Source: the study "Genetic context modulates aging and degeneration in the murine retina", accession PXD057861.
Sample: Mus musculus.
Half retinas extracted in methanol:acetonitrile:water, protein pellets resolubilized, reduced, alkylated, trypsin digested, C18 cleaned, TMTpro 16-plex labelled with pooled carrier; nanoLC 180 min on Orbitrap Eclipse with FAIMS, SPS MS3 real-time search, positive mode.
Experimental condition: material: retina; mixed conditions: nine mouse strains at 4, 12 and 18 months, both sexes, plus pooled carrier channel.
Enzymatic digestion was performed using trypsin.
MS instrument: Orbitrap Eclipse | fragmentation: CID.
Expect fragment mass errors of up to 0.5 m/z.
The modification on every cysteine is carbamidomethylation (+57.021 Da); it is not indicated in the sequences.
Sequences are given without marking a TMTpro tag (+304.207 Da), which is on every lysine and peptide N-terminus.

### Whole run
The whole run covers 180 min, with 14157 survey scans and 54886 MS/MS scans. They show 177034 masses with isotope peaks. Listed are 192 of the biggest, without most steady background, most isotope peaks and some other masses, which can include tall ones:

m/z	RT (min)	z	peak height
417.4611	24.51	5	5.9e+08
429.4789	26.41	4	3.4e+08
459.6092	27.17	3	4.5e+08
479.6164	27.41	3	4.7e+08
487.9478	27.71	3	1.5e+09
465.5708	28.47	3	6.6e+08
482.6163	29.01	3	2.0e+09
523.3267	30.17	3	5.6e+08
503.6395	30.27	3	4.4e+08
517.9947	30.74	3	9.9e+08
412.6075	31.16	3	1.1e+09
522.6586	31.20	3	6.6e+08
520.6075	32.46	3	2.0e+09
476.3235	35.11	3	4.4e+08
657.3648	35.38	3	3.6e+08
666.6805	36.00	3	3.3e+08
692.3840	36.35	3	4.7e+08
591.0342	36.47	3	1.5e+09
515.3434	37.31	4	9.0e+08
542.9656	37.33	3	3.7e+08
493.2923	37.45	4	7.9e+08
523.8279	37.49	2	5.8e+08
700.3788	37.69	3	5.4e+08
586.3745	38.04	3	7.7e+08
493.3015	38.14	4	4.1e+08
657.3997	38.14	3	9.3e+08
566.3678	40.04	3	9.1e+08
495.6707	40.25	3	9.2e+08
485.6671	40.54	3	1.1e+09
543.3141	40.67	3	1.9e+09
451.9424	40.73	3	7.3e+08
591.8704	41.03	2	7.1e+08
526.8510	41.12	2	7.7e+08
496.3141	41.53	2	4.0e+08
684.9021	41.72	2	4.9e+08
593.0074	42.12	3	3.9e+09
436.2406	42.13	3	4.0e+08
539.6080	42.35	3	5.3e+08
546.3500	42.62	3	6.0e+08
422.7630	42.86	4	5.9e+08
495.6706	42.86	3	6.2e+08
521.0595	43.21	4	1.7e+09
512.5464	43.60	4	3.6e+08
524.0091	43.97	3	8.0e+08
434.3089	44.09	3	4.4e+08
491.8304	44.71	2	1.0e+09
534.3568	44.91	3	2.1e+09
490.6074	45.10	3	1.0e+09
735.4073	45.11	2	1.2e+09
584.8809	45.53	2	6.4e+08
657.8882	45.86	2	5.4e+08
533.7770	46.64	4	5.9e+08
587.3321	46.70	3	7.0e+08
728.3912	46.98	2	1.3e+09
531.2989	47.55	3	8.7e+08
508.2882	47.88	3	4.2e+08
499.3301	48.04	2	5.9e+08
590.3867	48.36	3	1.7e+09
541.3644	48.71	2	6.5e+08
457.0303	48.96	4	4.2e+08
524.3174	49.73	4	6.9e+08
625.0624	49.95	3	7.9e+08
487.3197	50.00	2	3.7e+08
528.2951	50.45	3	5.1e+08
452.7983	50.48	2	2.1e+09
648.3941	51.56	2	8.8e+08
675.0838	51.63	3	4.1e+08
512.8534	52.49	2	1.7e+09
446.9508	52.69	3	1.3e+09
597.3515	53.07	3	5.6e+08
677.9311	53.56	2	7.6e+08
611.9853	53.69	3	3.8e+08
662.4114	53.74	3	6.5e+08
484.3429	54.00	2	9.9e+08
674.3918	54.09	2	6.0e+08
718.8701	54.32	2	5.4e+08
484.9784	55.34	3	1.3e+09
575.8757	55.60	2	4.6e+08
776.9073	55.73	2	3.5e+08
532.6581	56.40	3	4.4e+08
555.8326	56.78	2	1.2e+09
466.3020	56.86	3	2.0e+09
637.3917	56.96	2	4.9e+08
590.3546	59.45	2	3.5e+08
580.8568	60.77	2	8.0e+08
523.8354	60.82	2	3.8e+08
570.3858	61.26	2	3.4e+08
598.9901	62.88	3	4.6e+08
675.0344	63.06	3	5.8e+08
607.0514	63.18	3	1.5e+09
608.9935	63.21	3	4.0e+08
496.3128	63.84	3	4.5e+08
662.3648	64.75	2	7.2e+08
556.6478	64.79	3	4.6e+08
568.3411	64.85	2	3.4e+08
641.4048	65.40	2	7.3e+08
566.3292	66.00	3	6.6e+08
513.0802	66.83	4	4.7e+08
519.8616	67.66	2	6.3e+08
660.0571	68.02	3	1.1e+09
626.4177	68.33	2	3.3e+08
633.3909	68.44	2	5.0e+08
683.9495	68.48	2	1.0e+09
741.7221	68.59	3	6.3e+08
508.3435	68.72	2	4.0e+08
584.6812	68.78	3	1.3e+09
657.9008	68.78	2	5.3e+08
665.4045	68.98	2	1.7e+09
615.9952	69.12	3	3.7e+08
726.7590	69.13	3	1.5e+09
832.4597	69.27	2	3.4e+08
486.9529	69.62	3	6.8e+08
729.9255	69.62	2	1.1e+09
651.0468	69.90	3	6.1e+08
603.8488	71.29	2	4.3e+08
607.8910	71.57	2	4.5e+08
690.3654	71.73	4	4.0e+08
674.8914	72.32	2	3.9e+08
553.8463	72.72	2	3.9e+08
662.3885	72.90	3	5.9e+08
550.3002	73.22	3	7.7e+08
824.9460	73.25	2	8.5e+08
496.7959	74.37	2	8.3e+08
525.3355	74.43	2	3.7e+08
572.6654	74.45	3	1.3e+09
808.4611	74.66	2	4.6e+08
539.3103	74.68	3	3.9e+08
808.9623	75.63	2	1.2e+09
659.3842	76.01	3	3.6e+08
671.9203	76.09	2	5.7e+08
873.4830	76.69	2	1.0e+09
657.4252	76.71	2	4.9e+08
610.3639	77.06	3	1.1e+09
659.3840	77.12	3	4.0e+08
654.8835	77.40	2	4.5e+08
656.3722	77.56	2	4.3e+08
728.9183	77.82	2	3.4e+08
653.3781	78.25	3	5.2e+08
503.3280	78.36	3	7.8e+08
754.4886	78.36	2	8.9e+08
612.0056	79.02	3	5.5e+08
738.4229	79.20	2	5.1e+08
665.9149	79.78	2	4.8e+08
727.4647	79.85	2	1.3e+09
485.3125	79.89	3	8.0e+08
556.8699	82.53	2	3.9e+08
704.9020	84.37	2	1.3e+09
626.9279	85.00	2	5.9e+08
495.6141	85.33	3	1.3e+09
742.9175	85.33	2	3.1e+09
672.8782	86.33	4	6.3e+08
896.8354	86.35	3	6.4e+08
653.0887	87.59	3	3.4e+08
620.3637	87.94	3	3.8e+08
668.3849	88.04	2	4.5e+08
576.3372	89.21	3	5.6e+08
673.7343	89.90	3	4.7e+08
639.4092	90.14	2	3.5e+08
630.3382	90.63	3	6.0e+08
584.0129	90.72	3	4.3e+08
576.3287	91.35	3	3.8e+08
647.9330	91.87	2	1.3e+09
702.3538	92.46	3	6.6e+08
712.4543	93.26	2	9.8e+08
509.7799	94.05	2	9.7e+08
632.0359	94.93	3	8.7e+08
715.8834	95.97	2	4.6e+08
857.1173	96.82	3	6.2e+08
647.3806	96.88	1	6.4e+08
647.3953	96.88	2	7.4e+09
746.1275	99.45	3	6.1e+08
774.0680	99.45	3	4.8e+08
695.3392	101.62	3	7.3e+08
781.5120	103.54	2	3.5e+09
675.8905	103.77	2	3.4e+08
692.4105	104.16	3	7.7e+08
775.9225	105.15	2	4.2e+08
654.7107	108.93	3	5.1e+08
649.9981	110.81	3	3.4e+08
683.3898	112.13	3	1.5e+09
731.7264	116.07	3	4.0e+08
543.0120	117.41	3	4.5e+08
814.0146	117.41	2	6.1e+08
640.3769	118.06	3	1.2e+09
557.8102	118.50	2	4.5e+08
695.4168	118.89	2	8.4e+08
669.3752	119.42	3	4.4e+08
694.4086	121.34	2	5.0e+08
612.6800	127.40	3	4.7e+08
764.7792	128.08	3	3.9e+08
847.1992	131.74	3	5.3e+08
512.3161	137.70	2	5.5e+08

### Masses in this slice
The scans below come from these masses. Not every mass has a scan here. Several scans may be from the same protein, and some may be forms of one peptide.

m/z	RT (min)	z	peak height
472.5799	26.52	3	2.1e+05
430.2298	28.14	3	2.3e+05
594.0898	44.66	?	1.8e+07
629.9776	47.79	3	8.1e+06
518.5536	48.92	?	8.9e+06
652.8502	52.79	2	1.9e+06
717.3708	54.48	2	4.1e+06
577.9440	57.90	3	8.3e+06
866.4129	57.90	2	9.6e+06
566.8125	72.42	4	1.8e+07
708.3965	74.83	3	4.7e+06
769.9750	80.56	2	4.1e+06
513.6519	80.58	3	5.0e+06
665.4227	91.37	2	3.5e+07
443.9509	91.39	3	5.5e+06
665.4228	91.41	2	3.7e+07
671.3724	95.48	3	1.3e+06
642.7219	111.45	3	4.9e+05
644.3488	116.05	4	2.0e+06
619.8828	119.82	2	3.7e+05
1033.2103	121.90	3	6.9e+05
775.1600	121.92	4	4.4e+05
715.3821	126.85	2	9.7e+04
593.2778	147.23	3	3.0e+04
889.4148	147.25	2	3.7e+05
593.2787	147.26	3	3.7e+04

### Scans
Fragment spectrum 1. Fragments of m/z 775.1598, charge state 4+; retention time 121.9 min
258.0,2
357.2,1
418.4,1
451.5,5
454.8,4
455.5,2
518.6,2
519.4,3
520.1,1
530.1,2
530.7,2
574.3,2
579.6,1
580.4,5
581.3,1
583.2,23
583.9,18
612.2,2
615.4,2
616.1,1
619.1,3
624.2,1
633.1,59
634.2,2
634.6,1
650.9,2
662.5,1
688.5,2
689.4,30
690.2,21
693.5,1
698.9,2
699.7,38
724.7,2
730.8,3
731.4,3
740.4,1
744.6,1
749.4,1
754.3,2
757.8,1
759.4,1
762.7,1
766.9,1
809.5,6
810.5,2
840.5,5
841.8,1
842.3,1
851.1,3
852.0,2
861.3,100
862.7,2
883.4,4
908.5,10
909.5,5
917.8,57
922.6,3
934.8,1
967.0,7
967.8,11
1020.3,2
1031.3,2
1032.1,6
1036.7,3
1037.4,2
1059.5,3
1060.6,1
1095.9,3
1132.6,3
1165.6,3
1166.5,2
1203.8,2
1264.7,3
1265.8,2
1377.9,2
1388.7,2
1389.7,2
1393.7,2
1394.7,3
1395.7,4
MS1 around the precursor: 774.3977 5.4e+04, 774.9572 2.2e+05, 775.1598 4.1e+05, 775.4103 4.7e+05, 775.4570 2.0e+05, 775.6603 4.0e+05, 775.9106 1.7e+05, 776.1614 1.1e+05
Top candidate: LFDEVQEVIYCPAAVHNDLEK (99%)
Protein: Secernin-3 (Scrn3, Q3TMH2)
Peak assignments: 451.5 is y1; 580.4 is y2; 922.6 is y5; 1059.5 is y6; 699.7 is y10^2+; 861.3 is y12^2+; 917.8 is y13^2+; 967.0 is y14^2+; 809.5 is b4; 908.5 is b5; 1036.7 is b6; 1165.6 is b7; 583.2 is b7^2+; 1264.7 is b8; 633.1 is b8^2+; 689.4 is b9^2+; 851.1 is b11^2+; 1020.3 is b15^2+; 581.3 is y2 13C; 810.5 is b4 13C; 909.5 is b5 13C; 1060.6 is y6 13C; 1166.5 is b7 13C; 1265.8 is b8 13C

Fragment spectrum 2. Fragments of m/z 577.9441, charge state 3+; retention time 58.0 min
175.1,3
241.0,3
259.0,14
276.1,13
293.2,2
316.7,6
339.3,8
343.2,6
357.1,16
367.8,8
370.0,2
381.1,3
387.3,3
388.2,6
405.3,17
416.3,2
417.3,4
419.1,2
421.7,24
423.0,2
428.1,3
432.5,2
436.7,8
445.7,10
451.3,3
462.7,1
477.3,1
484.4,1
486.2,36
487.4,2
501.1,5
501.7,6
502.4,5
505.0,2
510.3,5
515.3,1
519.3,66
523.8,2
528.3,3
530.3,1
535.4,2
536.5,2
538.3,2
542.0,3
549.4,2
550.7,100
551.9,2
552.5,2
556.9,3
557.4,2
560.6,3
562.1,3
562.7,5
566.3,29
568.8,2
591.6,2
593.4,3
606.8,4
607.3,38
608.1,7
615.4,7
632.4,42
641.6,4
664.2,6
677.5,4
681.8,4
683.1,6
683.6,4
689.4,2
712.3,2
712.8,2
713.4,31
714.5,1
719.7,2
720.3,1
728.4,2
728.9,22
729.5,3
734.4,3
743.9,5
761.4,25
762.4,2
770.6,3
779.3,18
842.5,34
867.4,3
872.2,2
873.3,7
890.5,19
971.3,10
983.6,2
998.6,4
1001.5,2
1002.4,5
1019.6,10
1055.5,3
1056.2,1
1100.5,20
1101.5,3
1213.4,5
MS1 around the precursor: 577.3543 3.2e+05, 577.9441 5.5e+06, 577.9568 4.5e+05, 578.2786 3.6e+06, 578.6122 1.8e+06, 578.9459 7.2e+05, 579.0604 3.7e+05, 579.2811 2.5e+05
Top candidate: NMYEEEINETR (99%)
Protein: Lamin-B1 (Lmnb1, P14733)
Peak assignments: 276.1 is y2; 405.3 is y3; 519.3 is y4; 632.4 is y5; 761.4 is y6; 890.5 is y7; 445.7 is y7^2+; 1019.6 is y8; 510.3 is y8^2+; 713.4 is b3; 842.5 is b4; 421.7 is b4^2+; 486.2 is b5^2+; 1100.5 is b6; 550.7 is b6^2+; 607.3 is b7^2+; 728.9 is b9^2+; 779.3 is b10^2+; 387.3 is y3-H2O; 615.4 is y5-NH3; 1001.5 is y8-H2O; 714.5 is b3 13C; 762.4 is y6 13C; 1101.5 is b6 13C

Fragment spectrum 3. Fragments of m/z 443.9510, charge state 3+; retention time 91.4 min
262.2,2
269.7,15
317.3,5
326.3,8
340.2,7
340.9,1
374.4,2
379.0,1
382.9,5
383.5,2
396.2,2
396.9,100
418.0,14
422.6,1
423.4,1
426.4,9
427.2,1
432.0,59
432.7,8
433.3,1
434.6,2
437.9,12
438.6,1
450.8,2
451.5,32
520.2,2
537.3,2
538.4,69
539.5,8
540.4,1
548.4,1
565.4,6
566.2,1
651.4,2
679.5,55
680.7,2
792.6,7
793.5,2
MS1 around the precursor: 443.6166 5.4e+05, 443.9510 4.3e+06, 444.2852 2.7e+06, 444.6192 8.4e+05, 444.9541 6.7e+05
Top candidate: FLLGGSK (95%)
Protein: Granule associated Rac and RHOG effector 1 (Garre1, Q8C5X1)
Peak assignments: 451.5 is y1; 538.4 is y2; 269.7 is y2^2+; 383.5 is y5^2+; 565.4 is b2; 792.6 is b5; 396.9 is b5^2+; 374.4 is y5-H2O^2+; 537.3 is a2; 437.9 is precursor-H2O^3+; 539.5 is y2 13C; 566.2 is b2 13C; 793.5 is b5 13C

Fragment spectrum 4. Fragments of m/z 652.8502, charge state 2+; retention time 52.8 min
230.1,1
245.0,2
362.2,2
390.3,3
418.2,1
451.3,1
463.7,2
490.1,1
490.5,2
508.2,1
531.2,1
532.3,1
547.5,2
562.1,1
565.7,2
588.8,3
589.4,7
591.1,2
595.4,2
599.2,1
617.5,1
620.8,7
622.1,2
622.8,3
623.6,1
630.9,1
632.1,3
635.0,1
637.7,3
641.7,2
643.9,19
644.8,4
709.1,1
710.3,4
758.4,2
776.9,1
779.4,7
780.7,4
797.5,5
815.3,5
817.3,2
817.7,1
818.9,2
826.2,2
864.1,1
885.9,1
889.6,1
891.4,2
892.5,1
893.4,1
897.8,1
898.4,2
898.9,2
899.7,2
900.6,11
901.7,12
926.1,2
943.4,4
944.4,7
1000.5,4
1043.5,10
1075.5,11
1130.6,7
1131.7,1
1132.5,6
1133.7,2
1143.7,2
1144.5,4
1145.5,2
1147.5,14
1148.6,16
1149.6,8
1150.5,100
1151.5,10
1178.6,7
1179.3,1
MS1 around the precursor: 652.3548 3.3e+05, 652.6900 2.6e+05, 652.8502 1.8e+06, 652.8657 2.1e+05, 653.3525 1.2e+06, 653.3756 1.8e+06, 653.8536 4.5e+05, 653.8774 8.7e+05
Top candidate: GQGYSFVSR (99%)
Protein: MAGUK p55 subfamily member 2 (Mpp2, Q9WV34)
Peak assignments: 815.3 is y7; 943.4 is y8; 362.2 is b1; 710.3 is b4; 797.5 is b5; 944.4 is b6; 1043.5 is b7; 1130.6 is b8; 779.4 is b5-H2O; 643.9 is precursor-H2O^2+; 1131.7 is b8 13C

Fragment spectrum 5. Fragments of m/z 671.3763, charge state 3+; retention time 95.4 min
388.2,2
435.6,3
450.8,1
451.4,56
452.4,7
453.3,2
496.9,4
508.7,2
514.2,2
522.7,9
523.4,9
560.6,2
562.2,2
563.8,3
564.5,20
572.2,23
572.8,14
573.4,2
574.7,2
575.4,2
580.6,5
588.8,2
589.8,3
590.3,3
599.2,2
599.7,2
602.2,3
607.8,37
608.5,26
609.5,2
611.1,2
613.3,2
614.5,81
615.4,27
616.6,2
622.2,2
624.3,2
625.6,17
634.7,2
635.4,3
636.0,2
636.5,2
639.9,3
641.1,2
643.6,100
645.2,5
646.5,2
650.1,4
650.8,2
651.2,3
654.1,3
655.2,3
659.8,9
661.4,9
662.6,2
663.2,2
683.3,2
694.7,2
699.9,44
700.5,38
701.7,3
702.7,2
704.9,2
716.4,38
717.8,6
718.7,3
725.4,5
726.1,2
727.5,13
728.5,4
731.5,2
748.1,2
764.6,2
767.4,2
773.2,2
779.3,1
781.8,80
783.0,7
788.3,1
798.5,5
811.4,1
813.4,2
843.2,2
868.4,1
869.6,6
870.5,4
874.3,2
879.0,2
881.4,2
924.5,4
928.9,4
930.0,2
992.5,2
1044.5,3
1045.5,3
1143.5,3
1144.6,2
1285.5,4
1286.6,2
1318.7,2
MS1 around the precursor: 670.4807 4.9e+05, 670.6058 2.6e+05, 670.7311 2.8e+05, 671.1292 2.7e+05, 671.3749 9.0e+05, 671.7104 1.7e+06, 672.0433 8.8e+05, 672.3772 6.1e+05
Top candidate: SNFNNYVAAIYK (99%)
Protein: Phospholipid phosphatase 2 (Plpp2, Q9DAX2)
Peak assignments: 451.4 is y1; 614.5 is y2; 727.5 is y3; 798.5 is y4; 869.6 is y5; 767.4 is b4; 1044.5 is b6; 522.7 is b6^2+; 1143.5 is b7; 572.2 is b7^2+; 607.8 is b8^2+; 643.6 is b9^2+; 699.9 is b10^2+; 781.8 is b11^2+; 452.4 is y1 13C; 615.4 is y2 13C; 728.5 is y3 13C; 870.5 is y5 13C; 1144.6 is b7 13C

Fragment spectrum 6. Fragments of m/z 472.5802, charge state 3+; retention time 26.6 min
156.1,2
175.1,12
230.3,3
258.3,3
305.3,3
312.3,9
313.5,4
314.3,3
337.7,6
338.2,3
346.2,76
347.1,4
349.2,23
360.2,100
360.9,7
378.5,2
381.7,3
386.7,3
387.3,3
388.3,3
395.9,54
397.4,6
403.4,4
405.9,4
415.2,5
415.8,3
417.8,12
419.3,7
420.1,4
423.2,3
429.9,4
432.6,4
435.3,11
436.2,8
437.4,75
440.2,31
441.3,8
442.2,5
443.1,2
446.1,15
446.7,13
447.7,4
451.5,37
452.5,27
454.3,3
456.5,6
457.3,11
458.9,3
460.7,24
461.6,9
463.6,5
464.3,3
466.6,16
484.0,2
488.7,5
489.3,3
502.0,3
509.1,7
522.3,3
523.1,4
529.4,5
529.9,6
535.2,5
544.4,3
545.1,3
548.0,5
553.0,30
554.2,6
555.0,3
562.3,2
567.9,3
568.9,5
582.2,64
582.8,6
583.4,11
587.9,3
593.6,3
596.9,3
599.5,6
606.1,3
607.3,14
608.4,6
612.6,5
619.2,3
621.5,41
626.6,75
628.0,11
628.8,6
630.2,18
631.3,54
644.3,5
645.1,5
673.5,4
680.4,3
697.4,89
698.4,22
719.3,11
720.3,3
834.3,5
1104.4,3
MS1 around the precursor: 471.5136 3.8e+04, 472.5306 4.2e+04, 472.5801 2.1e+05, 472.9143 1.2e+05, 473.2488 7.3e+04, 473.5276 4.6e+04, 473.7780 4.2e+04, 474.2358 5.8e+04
Top candidate: NYHAWQHR (99%)
Protein: Protein farnesyltransferase/geranylgeranyltransferase type-1 subunit alpha (Fnta, Q61239)
Peak assignments: 175.1 is y1; 312.3 is y2; 440.2 is y3; 626.6 is y4; 697.4 is y5; 349.2 is y5^2+; 834.3 is y6; 417.8 is y6^2+; 419.3 is b1; 582.2 is b2; 719.3 is b3; 360.2 is b3^2+; 395.9 is b4^2+; 1104.4 is b6; 553.0 is b6^2+; 621.5 is b7^2+; 466.6 is precursor-H2O^3+; 441.3 is y3 13C; 698.4 is y5 13C; 720.3 is b3 13C

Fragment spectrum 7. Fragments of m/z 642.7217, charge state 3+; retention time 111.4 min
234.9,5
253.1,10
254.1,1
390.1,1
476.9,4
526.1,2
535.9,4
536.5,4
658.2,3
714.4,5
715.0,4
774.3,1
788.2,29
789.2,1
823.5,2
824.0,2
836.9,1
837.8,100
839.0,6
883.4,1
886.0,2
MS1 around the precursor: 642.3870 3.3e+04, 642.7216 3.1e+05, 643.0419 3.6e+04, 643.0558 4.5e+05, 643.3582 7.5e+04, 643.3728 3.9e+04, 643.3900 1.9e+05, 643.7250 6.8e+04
Top candidate: SVFKPFIFVPH (99%)
Protein: Secernin-3 (Scrn3, Q3TMH2)
Peak assignments: 253.1 is y2; 535.9 is b4^2+; 658.2 is b6^2+; 714.4 is b7^2+; 788.2 is b8^2+; 837.8 is b9^2+; 886.0 is b10^2+

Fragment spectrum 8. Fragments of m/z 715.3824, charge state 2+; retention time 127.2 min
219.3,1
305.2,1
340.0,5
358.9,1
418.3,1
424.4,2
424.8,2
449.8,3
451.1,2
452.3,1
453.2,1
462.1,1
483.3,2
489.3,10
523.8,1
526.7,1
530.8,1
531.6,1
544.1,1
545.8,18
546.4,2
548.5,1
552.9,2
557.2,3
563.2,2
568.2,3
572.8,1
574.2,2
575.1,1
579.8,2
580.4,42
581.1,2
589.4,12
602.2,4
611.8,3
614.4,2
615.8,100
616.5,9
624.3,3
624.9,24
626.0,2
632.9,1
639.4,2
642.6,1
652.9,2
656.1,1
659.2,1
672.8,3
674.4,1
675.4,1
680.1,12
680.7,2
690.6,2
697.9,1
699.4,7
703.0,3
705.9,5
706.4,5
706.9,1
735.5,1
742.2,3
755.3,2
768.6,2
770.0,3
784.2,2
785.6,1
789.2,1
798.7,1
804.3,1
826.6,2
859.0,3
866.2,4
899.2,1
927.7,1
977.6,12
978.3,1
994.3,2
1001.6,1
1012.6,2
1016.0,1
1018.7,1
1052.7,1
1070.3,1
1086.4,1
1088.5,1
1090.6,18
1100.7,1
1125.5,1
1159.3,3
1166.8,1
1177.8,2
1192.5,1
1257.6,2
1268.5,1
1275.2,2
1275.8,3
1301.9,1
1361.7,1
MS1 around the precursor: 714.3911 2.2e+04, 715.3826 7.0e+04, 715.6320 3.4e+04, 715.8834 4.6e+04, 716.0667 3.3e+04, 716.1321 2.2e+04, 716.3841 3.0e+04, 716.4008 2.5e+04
Top candidate: LALDMEISAY (80%) or something else (20%)
Protein: Lamin-B1 (Lmnb1, P14733) (or a close relative), if the peptide is right
Peak assignments: 340.0 is y3; 489.3 is b2; 602.2 is b3; 977.6 is b6; 1090.6 is b7; 994.3 is y9-H2O; 699.4 is b4-H2O; 706.4 is precursor-H2O^2+

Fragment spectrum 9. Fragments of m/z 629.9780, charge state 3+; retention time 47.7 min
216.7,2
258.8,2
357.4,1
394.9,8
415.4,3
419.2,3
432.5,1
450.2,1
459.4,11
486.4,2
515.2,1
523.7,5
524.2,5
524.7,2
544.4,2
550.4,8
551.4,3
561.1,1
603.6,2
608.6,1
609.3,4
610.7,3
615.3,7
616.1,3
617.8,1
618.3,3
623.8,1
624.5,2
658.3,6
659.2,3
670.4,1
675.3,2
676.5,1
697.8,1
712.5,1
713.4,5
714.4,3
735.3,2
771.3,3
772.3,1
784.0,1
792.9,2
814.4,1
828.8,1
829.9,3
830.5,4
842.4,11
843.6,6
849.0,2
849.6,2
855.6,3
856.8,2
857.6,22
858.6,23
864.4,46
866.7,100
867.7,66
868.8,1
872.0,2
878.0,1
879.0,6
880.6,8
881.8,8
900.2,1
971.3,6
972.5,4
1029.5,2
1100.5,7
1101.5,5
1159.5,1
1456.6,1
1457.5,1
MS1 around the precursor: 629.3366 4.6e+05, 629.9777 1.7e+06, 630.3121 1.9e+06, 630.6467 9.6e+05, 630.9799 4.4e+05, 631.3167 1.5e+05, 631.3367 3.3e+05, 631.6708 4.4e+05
Compared with scan 2, the neutral mass is about 156.10 Da heavier. Recurring here: scan 2's b3, b4 and b6. Shifted by that mass, divided by the ion's charge: scan 2's b10^2+ to 857.6 (b11^2+ here), y4 to 675.3 (y5 here), y7^2+ to 523.7 (y8^2+ here).
Top candidate: NMYEEEINETRR (99%)
Protein: Lamin-B1 (Lmnb1, P14733)
Peak assignments: 216.7 is y3^2+; 675.3 is y5; 394.9 is y6^2+; 459.4 is y7^2+; 523.7 is y8^2+; 419.2 is b1; 550.4 is b2; 713.4 is b3; 842.4 is b4; 971.3 is b5; 1100.5 is b6; 857.6 is b11^2+; 658.3 is y5-NH3; 551.4 is b2 13C; 676.5 is y5 13C; 714.4 is b3 13C; 843.6 is b4 13C; 972.5 is b5 13C; 1101.5 is b6 13C

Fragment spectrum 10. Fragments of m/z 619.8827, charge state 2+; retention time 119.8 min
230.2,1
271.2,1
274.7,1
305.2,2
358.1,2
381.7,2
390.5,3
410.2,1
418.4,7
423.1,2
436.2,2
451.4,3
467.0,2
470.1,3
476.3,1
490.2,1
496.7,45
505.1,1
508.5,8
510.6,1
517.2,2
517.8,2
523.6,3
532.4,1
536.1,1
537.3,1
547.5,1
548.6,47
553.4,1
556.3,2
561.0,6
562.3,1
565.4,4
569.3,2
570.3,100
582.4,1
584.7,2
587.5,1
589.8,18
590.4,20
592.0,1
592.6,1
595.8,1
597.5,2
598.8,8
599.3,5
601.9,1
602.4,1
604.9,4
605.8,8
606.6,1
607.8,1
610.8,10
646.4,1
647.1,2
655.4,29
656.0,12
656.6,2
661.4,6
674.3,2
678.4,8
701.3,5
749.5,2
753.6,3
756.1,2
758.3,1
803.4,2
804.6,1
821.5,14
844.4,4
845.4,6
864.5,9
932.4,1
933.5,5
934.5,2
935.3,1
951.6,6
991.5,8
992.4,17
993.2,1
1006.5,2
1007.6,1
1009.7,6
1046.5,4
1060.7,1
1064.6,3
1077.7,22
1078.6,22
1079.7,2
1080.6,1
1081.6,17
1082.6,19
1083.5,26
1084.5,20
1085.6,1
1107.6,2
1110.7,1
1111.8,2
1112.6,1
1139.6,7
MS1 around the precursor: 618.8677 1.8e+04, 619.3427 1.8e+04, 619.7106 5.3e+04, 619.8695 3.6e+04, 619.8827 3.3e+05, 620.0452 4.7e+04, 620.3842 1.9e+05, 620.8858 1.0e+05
Top candidate: IFLWSLR (75%) or LFLWSLR (10%)
The I/L forms fit the peaks equally well.
Protein: Cleavage and polyadenylation specificity factor subunit 1 (Cpsf1, Q9EPU4) (or a close relative)
Peak assignments under the best match: 821.5 is y6; 418.4 is b1; 565.4 is b2; 678.4 is b3; 864.5 is b4; 951.6 is b5; 1064.6 is b6; 933.5 is b5-H2O; 1046.5 is b6-H2O; 390.5 is a1; 610.8 is precursor-H2O^2+; 934.5 is b5-H2O 13C

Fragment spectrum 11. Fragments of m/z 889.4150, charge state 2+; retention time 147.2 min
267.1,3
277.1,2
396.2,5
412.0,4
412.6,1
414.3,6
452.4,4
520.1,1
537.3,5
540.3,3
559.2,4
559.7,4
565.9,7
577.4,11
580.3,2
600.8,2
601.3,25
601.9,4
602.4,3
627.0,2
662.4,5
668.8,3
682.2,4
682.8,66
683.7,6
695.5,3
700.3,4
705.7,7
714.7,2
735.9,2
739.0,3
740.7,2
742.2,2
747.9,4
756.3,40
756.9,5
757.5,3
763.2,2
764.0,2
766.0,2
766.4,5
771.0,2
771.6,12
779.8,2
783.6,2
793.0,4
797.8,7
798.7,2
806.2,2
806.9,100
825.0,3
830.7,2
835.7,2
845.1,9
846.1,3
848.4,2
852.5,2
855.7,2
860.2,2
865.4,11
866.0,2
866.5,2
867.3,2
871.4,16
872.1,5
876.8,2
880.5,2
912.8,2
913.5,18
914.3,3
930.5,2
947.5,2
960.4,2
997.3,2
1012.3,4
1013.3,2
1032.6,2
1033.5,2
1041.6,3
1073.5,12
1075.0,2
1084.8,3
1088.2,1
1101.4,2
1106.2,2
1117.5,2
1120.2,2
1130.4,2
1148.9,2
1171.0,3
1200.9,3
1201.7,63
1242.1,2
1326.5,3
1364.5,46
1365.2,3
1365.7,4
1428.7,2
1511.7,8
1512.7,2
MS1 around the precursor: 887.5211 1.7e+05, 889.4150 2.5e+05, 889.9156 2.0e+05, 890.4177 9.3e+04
Top candidate: FQDAFCGAYFTF (99%)
Protein: Regulator of chromosome condensation (Rcc1, Q8VE37)
Peak assignments: 267.1 is y2; 414.3 is y3; 577.4 is y4; 865.4 is y7; 1326.5 is y11; 452.4 is b1; 580.3 is b2; 695.5 is b3; 766.4 is b4; 913.5 is b5; 1073.5 is b6; 1201.7 is b8; 1364.5 is b9; 1511.7 is b10; 396.2 is y3-H2O; 914.3 is b5 13C; 1512.7 is b10 13C

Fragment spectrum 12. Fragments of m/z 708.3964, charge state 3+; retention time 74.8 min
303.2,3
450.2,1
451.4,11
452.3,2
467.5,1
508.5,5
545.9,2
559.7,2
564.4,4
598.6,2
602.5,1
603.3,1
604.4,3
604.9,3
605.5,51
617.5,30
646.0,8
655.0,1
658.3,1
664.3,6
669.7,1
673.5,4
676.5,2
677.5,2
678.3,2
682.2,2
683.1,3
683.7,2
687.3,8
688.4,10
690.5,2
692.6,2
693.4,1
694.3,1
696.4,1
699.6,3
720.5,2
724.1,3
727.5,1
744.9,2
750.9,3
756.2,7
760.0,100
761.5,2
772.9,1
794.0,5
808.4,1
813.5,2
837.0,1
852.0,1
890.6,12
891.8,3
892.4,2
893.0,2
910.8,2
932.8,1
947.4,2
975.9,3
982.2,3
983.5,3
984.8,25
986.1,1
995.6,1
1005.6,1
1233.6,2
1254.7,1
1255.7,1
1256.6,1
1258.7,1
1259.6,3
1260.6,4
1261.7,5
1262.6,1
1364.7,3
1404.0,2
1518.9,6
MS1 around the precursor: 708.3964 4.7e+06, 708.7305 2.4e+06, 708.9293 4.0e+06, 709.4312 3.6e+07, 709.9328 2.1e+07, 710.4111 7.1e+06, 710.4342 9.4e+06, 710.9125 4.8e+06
Top candidate: RPSSISWDGLDPGK (99%)
Protein: Phosphatidylethanolamine-binding protein 1 (Pebp1, P70296)
Peak assignments: 451.4 is y1; 508.5 is y2; 605.5 is y3; 720.5 is y4; 890.6 is y6; 1005.6 is y7; 646.0 is b9^2+; 1518.9 is b11; 760.0 is b11^2+; 1261.7 is y9-NH3; 617.5 is a3 or b8^2+; 452.3 is y1 13C; 1262.6 is y9-NH3 13C

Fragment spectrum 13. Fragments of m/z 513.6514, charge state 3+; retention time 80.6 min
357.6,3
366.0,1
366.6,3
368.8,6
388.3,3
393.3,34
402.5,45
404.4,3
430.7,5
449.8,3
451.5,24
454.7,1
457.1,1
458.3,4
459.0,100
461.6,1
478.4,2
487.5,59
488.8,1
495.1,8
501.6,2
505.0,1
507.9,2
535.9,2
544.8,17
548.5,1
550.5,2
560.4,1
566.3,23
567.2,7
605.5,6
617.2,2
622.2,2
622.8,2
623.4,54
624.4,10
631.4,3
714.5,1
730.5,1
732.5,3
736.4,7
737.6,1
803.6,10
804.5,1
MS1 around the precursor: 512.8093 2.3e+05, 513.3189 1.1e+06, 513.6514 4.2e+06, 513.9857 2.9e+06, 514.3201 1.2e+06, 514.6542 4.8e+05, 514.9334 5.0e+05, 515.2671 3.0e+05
Top candidate: AALATALGDK (99%)
Protein: Lamin-B1 (Lmnb1, P14733)
Peak assignments: 451.5 is y1; 566.3 is y2; 623.4 is y3; 736.4 is y4; 368.8 is y4^2+; 404.4 is y5^2+; 631.4 is b4; 732.5 is b5; 803.6 is b6; 402.5 is b6^2+; 459.0 is b7^2+; 487.5 is b8^2+; 544.8 is b9^2+; 393.3 is b6-H2O^2+; 449.8 is b7-H2O^2+; 535.9 is b9-H2O^2+; 567.2 is y2 13C; 624.4 is y3 13C; 737.6 is y4 13C; 804.5 is b6 13C

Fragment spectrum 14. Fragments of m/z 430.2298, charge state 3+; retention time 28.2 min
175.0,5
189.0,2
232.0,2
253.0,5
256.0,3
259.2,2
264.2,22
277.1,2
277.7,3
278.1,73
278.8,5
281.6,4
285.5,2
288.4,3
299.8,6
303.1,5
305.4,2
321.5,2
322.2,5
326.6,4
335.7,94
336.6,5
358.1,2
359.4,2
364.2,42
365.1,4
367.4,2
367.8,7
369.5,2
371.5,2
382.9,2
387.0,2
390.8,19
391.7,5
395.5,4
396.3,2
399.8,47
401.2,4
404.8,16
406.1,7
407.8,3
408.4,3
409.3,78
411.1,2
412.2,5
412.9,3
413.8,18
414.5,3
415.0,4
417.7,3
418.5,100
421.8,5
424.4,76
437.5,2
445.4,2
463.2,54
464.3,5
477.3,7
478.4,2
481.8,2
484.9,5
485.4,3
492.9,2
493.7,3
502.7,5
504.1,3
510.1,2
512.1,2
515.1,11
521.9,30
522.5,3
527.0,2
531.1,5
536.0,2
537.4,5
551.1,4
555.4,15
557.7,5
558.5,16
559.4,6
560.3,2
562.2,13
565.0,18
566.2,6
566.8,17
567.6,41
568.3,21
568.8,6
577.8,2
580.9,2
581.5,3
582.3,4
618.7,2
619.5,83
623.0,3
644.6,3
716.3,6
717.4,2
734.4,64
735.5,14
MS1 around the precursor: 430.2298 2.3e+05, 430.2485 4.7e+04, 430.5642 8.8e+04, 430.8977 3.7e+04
Top candidate: LHDGVCQR (99%)
Protein: Uncharacterized protein C9orf85 homolog (Q9CQ90)
Peak assignments: 303.1 is y2; 463.2 is y3; 562.2 is y4; 619.5 is y5; 734.4 is y6; 418.5 is b1; 555.4 is b2; 278.1 is b2^2+; 335.7 is b3^2+; 364.2 is b4^2+; 413.8 is b5^2+; 404.8 is b5-H2O^2+; 424.4 is precursor-H2O^3+; 464.3 is y3 13C; 735.5 is y6 13C

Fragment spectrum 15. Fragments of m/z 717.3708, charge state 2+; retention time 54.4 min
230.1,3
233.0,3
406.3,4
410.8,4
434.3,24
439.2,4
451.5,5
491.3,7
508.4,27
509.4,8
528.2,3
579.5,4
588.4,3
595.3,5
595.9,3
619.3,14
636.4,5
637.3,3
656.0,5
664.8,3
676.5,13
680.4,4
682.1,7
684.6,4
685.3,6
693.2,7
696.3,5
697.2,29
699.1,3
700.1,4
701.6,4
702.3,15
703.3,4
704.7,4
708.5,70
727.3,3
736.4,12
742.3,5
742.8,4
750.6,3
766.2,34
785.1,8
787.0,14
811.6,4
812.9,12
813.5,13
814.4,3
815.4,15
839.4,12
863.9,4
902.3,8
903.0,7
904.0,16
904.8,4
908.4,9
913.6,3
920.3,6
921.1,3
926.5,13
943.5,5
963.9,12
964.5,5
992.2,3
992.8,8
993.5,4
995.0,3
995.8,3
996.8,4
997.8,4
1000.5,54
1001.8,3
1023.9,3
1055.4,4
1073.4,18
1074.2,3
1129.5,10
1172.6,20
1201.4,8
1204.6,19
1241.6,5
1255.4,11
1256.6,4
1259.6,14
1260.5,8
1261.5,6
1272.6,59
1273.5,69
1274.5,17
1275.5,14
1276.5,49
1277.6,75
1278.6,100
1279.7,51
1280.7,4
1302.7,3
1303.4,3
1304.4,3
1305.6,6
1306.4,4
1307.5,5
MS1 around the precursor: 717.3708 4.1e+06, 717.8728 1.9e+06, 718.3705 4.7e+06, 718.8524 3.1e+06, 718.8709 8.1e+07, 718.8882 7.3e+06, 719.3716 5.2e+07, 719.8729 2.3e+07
Relative to scan 4, the neutral mass is about 129.04 Da heavier. Shared peaks include scan 4's y7 and y8. Moved by the same mass: scan 4's b4 to 839.4 (b5 here), b5 to 926.5 (b6 here), b6 to 1073.4 (b7 here), b7 to 1172.6 (b8 here), b8 to 1259.6 (b9 here).
Top candidate: EGQGYSFVSR (99%)
Protein: MAGUK p55 subfamily member 2 (Mpp2, Q9WV34)
Peak assignments: 508.4 is y4; 595.3 is y5; 815.4 is y7; 943.5 is y8; 1000.5 is y9; 434.3 is b1; 619.3 is b3; 676.5 is b4; 839.4 is b5; 926.5 is b6; 1073.4 is b7; 1172.6 is b8; 1259.6 is b9; 908.4 is b6-H2O; 1241.6 is b9-H2O; 406.3 is a1; 708.5 is precursor-H2O^2+; 509.4 is y4 13C; 1074.2 is b7 13C; 1260.5 is b9 13C

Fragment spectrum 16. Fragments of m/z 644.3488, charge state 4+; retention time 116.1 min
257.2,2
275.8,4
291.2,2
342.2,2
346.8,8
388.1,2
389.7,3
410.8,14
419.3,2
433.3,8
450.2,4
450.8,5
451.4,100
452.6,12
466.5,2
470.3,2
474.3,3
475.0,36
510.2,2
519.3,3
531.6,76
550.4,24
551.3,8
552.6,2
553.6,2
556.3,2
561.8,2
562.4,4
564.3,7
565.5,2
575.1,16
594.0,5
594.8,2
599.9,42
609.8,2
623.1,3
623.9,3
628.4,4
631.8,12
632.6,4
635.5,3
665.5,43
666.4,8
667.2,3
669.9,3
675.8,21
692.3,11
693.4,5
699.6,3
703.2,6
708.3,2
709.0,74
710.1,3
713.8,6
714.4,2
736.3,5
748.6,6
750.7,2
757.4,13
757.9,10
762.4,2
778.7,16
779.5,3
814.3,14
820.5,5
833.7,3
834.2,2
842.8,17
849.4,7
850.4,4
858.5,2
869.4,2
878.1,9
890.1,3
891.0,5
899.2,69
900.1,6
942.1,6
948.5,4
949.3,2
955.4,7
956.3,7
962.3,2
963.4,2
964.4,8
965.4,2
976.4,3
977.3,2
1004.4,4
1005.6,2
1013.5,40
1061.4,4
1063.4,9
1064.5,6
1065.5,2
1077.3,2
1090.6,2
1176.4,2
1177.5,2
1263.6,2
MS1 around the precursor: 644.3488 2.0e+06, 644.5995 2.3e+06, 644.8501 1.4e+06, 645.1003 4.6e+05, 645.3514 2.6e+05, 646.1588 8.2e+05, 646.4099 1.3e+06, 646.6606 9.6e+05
Top candidate: QMQQQLSDYEQLLDVK (99%)
Protein: Lamin-B1 (Lmnb1, P14733)
Peak assignments: 451.4 is y1; 550.4 is y2; 275.8 is y2^2+; 665.5 is y3; 757.4 is y10^2+; 814.3 is y11^2+; 878.1 is y12^2+; 942.1 is y13^2+; 433.3 is b1; 692.3 is b3; 820.5 is b4; 410.8 is b4^2+; 948.5 is b5; 475.0 is b5^2+; 531.6 is b6^2+; 842.8 is b11^2+; 899.2 is b12^2+; 1013.5 is b14^2+; 575.1 is y7^2+ or b7^2+; 778.7 is b10^2+ or y4; 551.3 is y2 13C; 666.4 is y3 13C; 693.4 is b3 13C; 949.3 is b5 13C

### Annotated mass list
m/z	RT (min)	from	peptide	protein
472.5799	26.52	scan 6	NYHAWQHR	Fnta
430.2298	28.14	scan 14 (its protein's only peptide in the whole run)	LHDGVCQR	Uncharacterized protein C9orf85 homolog (Q9CQ90) (rests on one peptide)
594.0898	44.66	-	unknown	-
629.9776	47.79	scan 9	NMYEEEINETRR	Lmnb1
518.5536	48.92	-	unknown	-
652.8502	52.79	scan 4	GQGYSFVSR	Mpp2
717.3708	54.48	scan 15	EGQGYSFVSR	Mpp2
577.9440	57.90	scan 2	NMYEEEINETR	Lmnb1
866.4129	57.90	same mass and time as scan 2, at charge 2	NMYEEEINETR	Lmnb1
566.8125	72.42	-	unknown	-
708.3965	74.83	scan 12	RPSSISWDGLDPGK	Pebp1
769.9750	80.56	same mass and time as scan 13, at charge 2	AALATALGDK	Lmnb1
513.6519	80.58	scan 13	AALATALGDK	Lmnb1
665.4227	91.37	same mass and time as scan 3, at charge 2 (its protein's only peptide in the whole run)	FLLGGSK	Garre1 (rests on one peptide)
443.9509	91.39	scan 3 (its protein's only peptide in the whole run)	FLLGGSK	Garre1 (rests on one peptide)
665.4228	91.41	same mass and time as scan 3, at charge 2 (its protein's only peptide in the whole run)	FLLGGSK	Garre1 (rests on one peptide)
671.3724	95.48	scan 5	SNFNNYVAAIYK	Plpp2
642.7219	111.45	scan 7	SVFKPFIFVPH	Scrn3
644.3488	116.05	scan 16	QMQQQLSDYEQLLDVK	Lmnb1
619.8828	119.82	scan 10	IFLWSLR (I or L uncertain)	Cpsf1 (or a close relative)
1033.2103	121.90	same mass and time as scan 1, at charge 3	LFDEVQEVIYCPAAVHNDLEK	Scrn3
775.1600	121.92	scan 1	LFDEVQEVIYCPAAVHNDLEK	Scrn3
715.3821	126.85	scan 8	LALDMEISAY (uncertain)	Lmnb1 (or a close relative), if the peptide is right
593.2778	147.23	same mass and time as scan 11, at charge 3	FQDAFCGAYFTF	Rcc1
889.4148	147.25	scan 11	FQDAFCGAYFTF	Rcc1
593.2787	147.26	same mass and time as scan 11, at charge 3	FQDAFCGAYFTF	Rcc1

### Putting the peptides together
- Scans 1 and 7: 2 peptides of Secernin-3 (Scrn3, Q3TMH2). These scans cover residues 30-50 and 305-315 of its 418 residues.
- Scans 2, 9, 13 and 16: 4 peptides of Lamin-B1 (Lmnb1, P14733). These scans cover residues 148-157, 211-222 and 353-368 of its 588 residues. Scan 8 may belong here too.
- Scans 4 and 15: 2 peptides of MAGUK p55 subfamily member 2 (Mpp2, Q9WV34). These scans cover residues 395-404 of its 552 residues.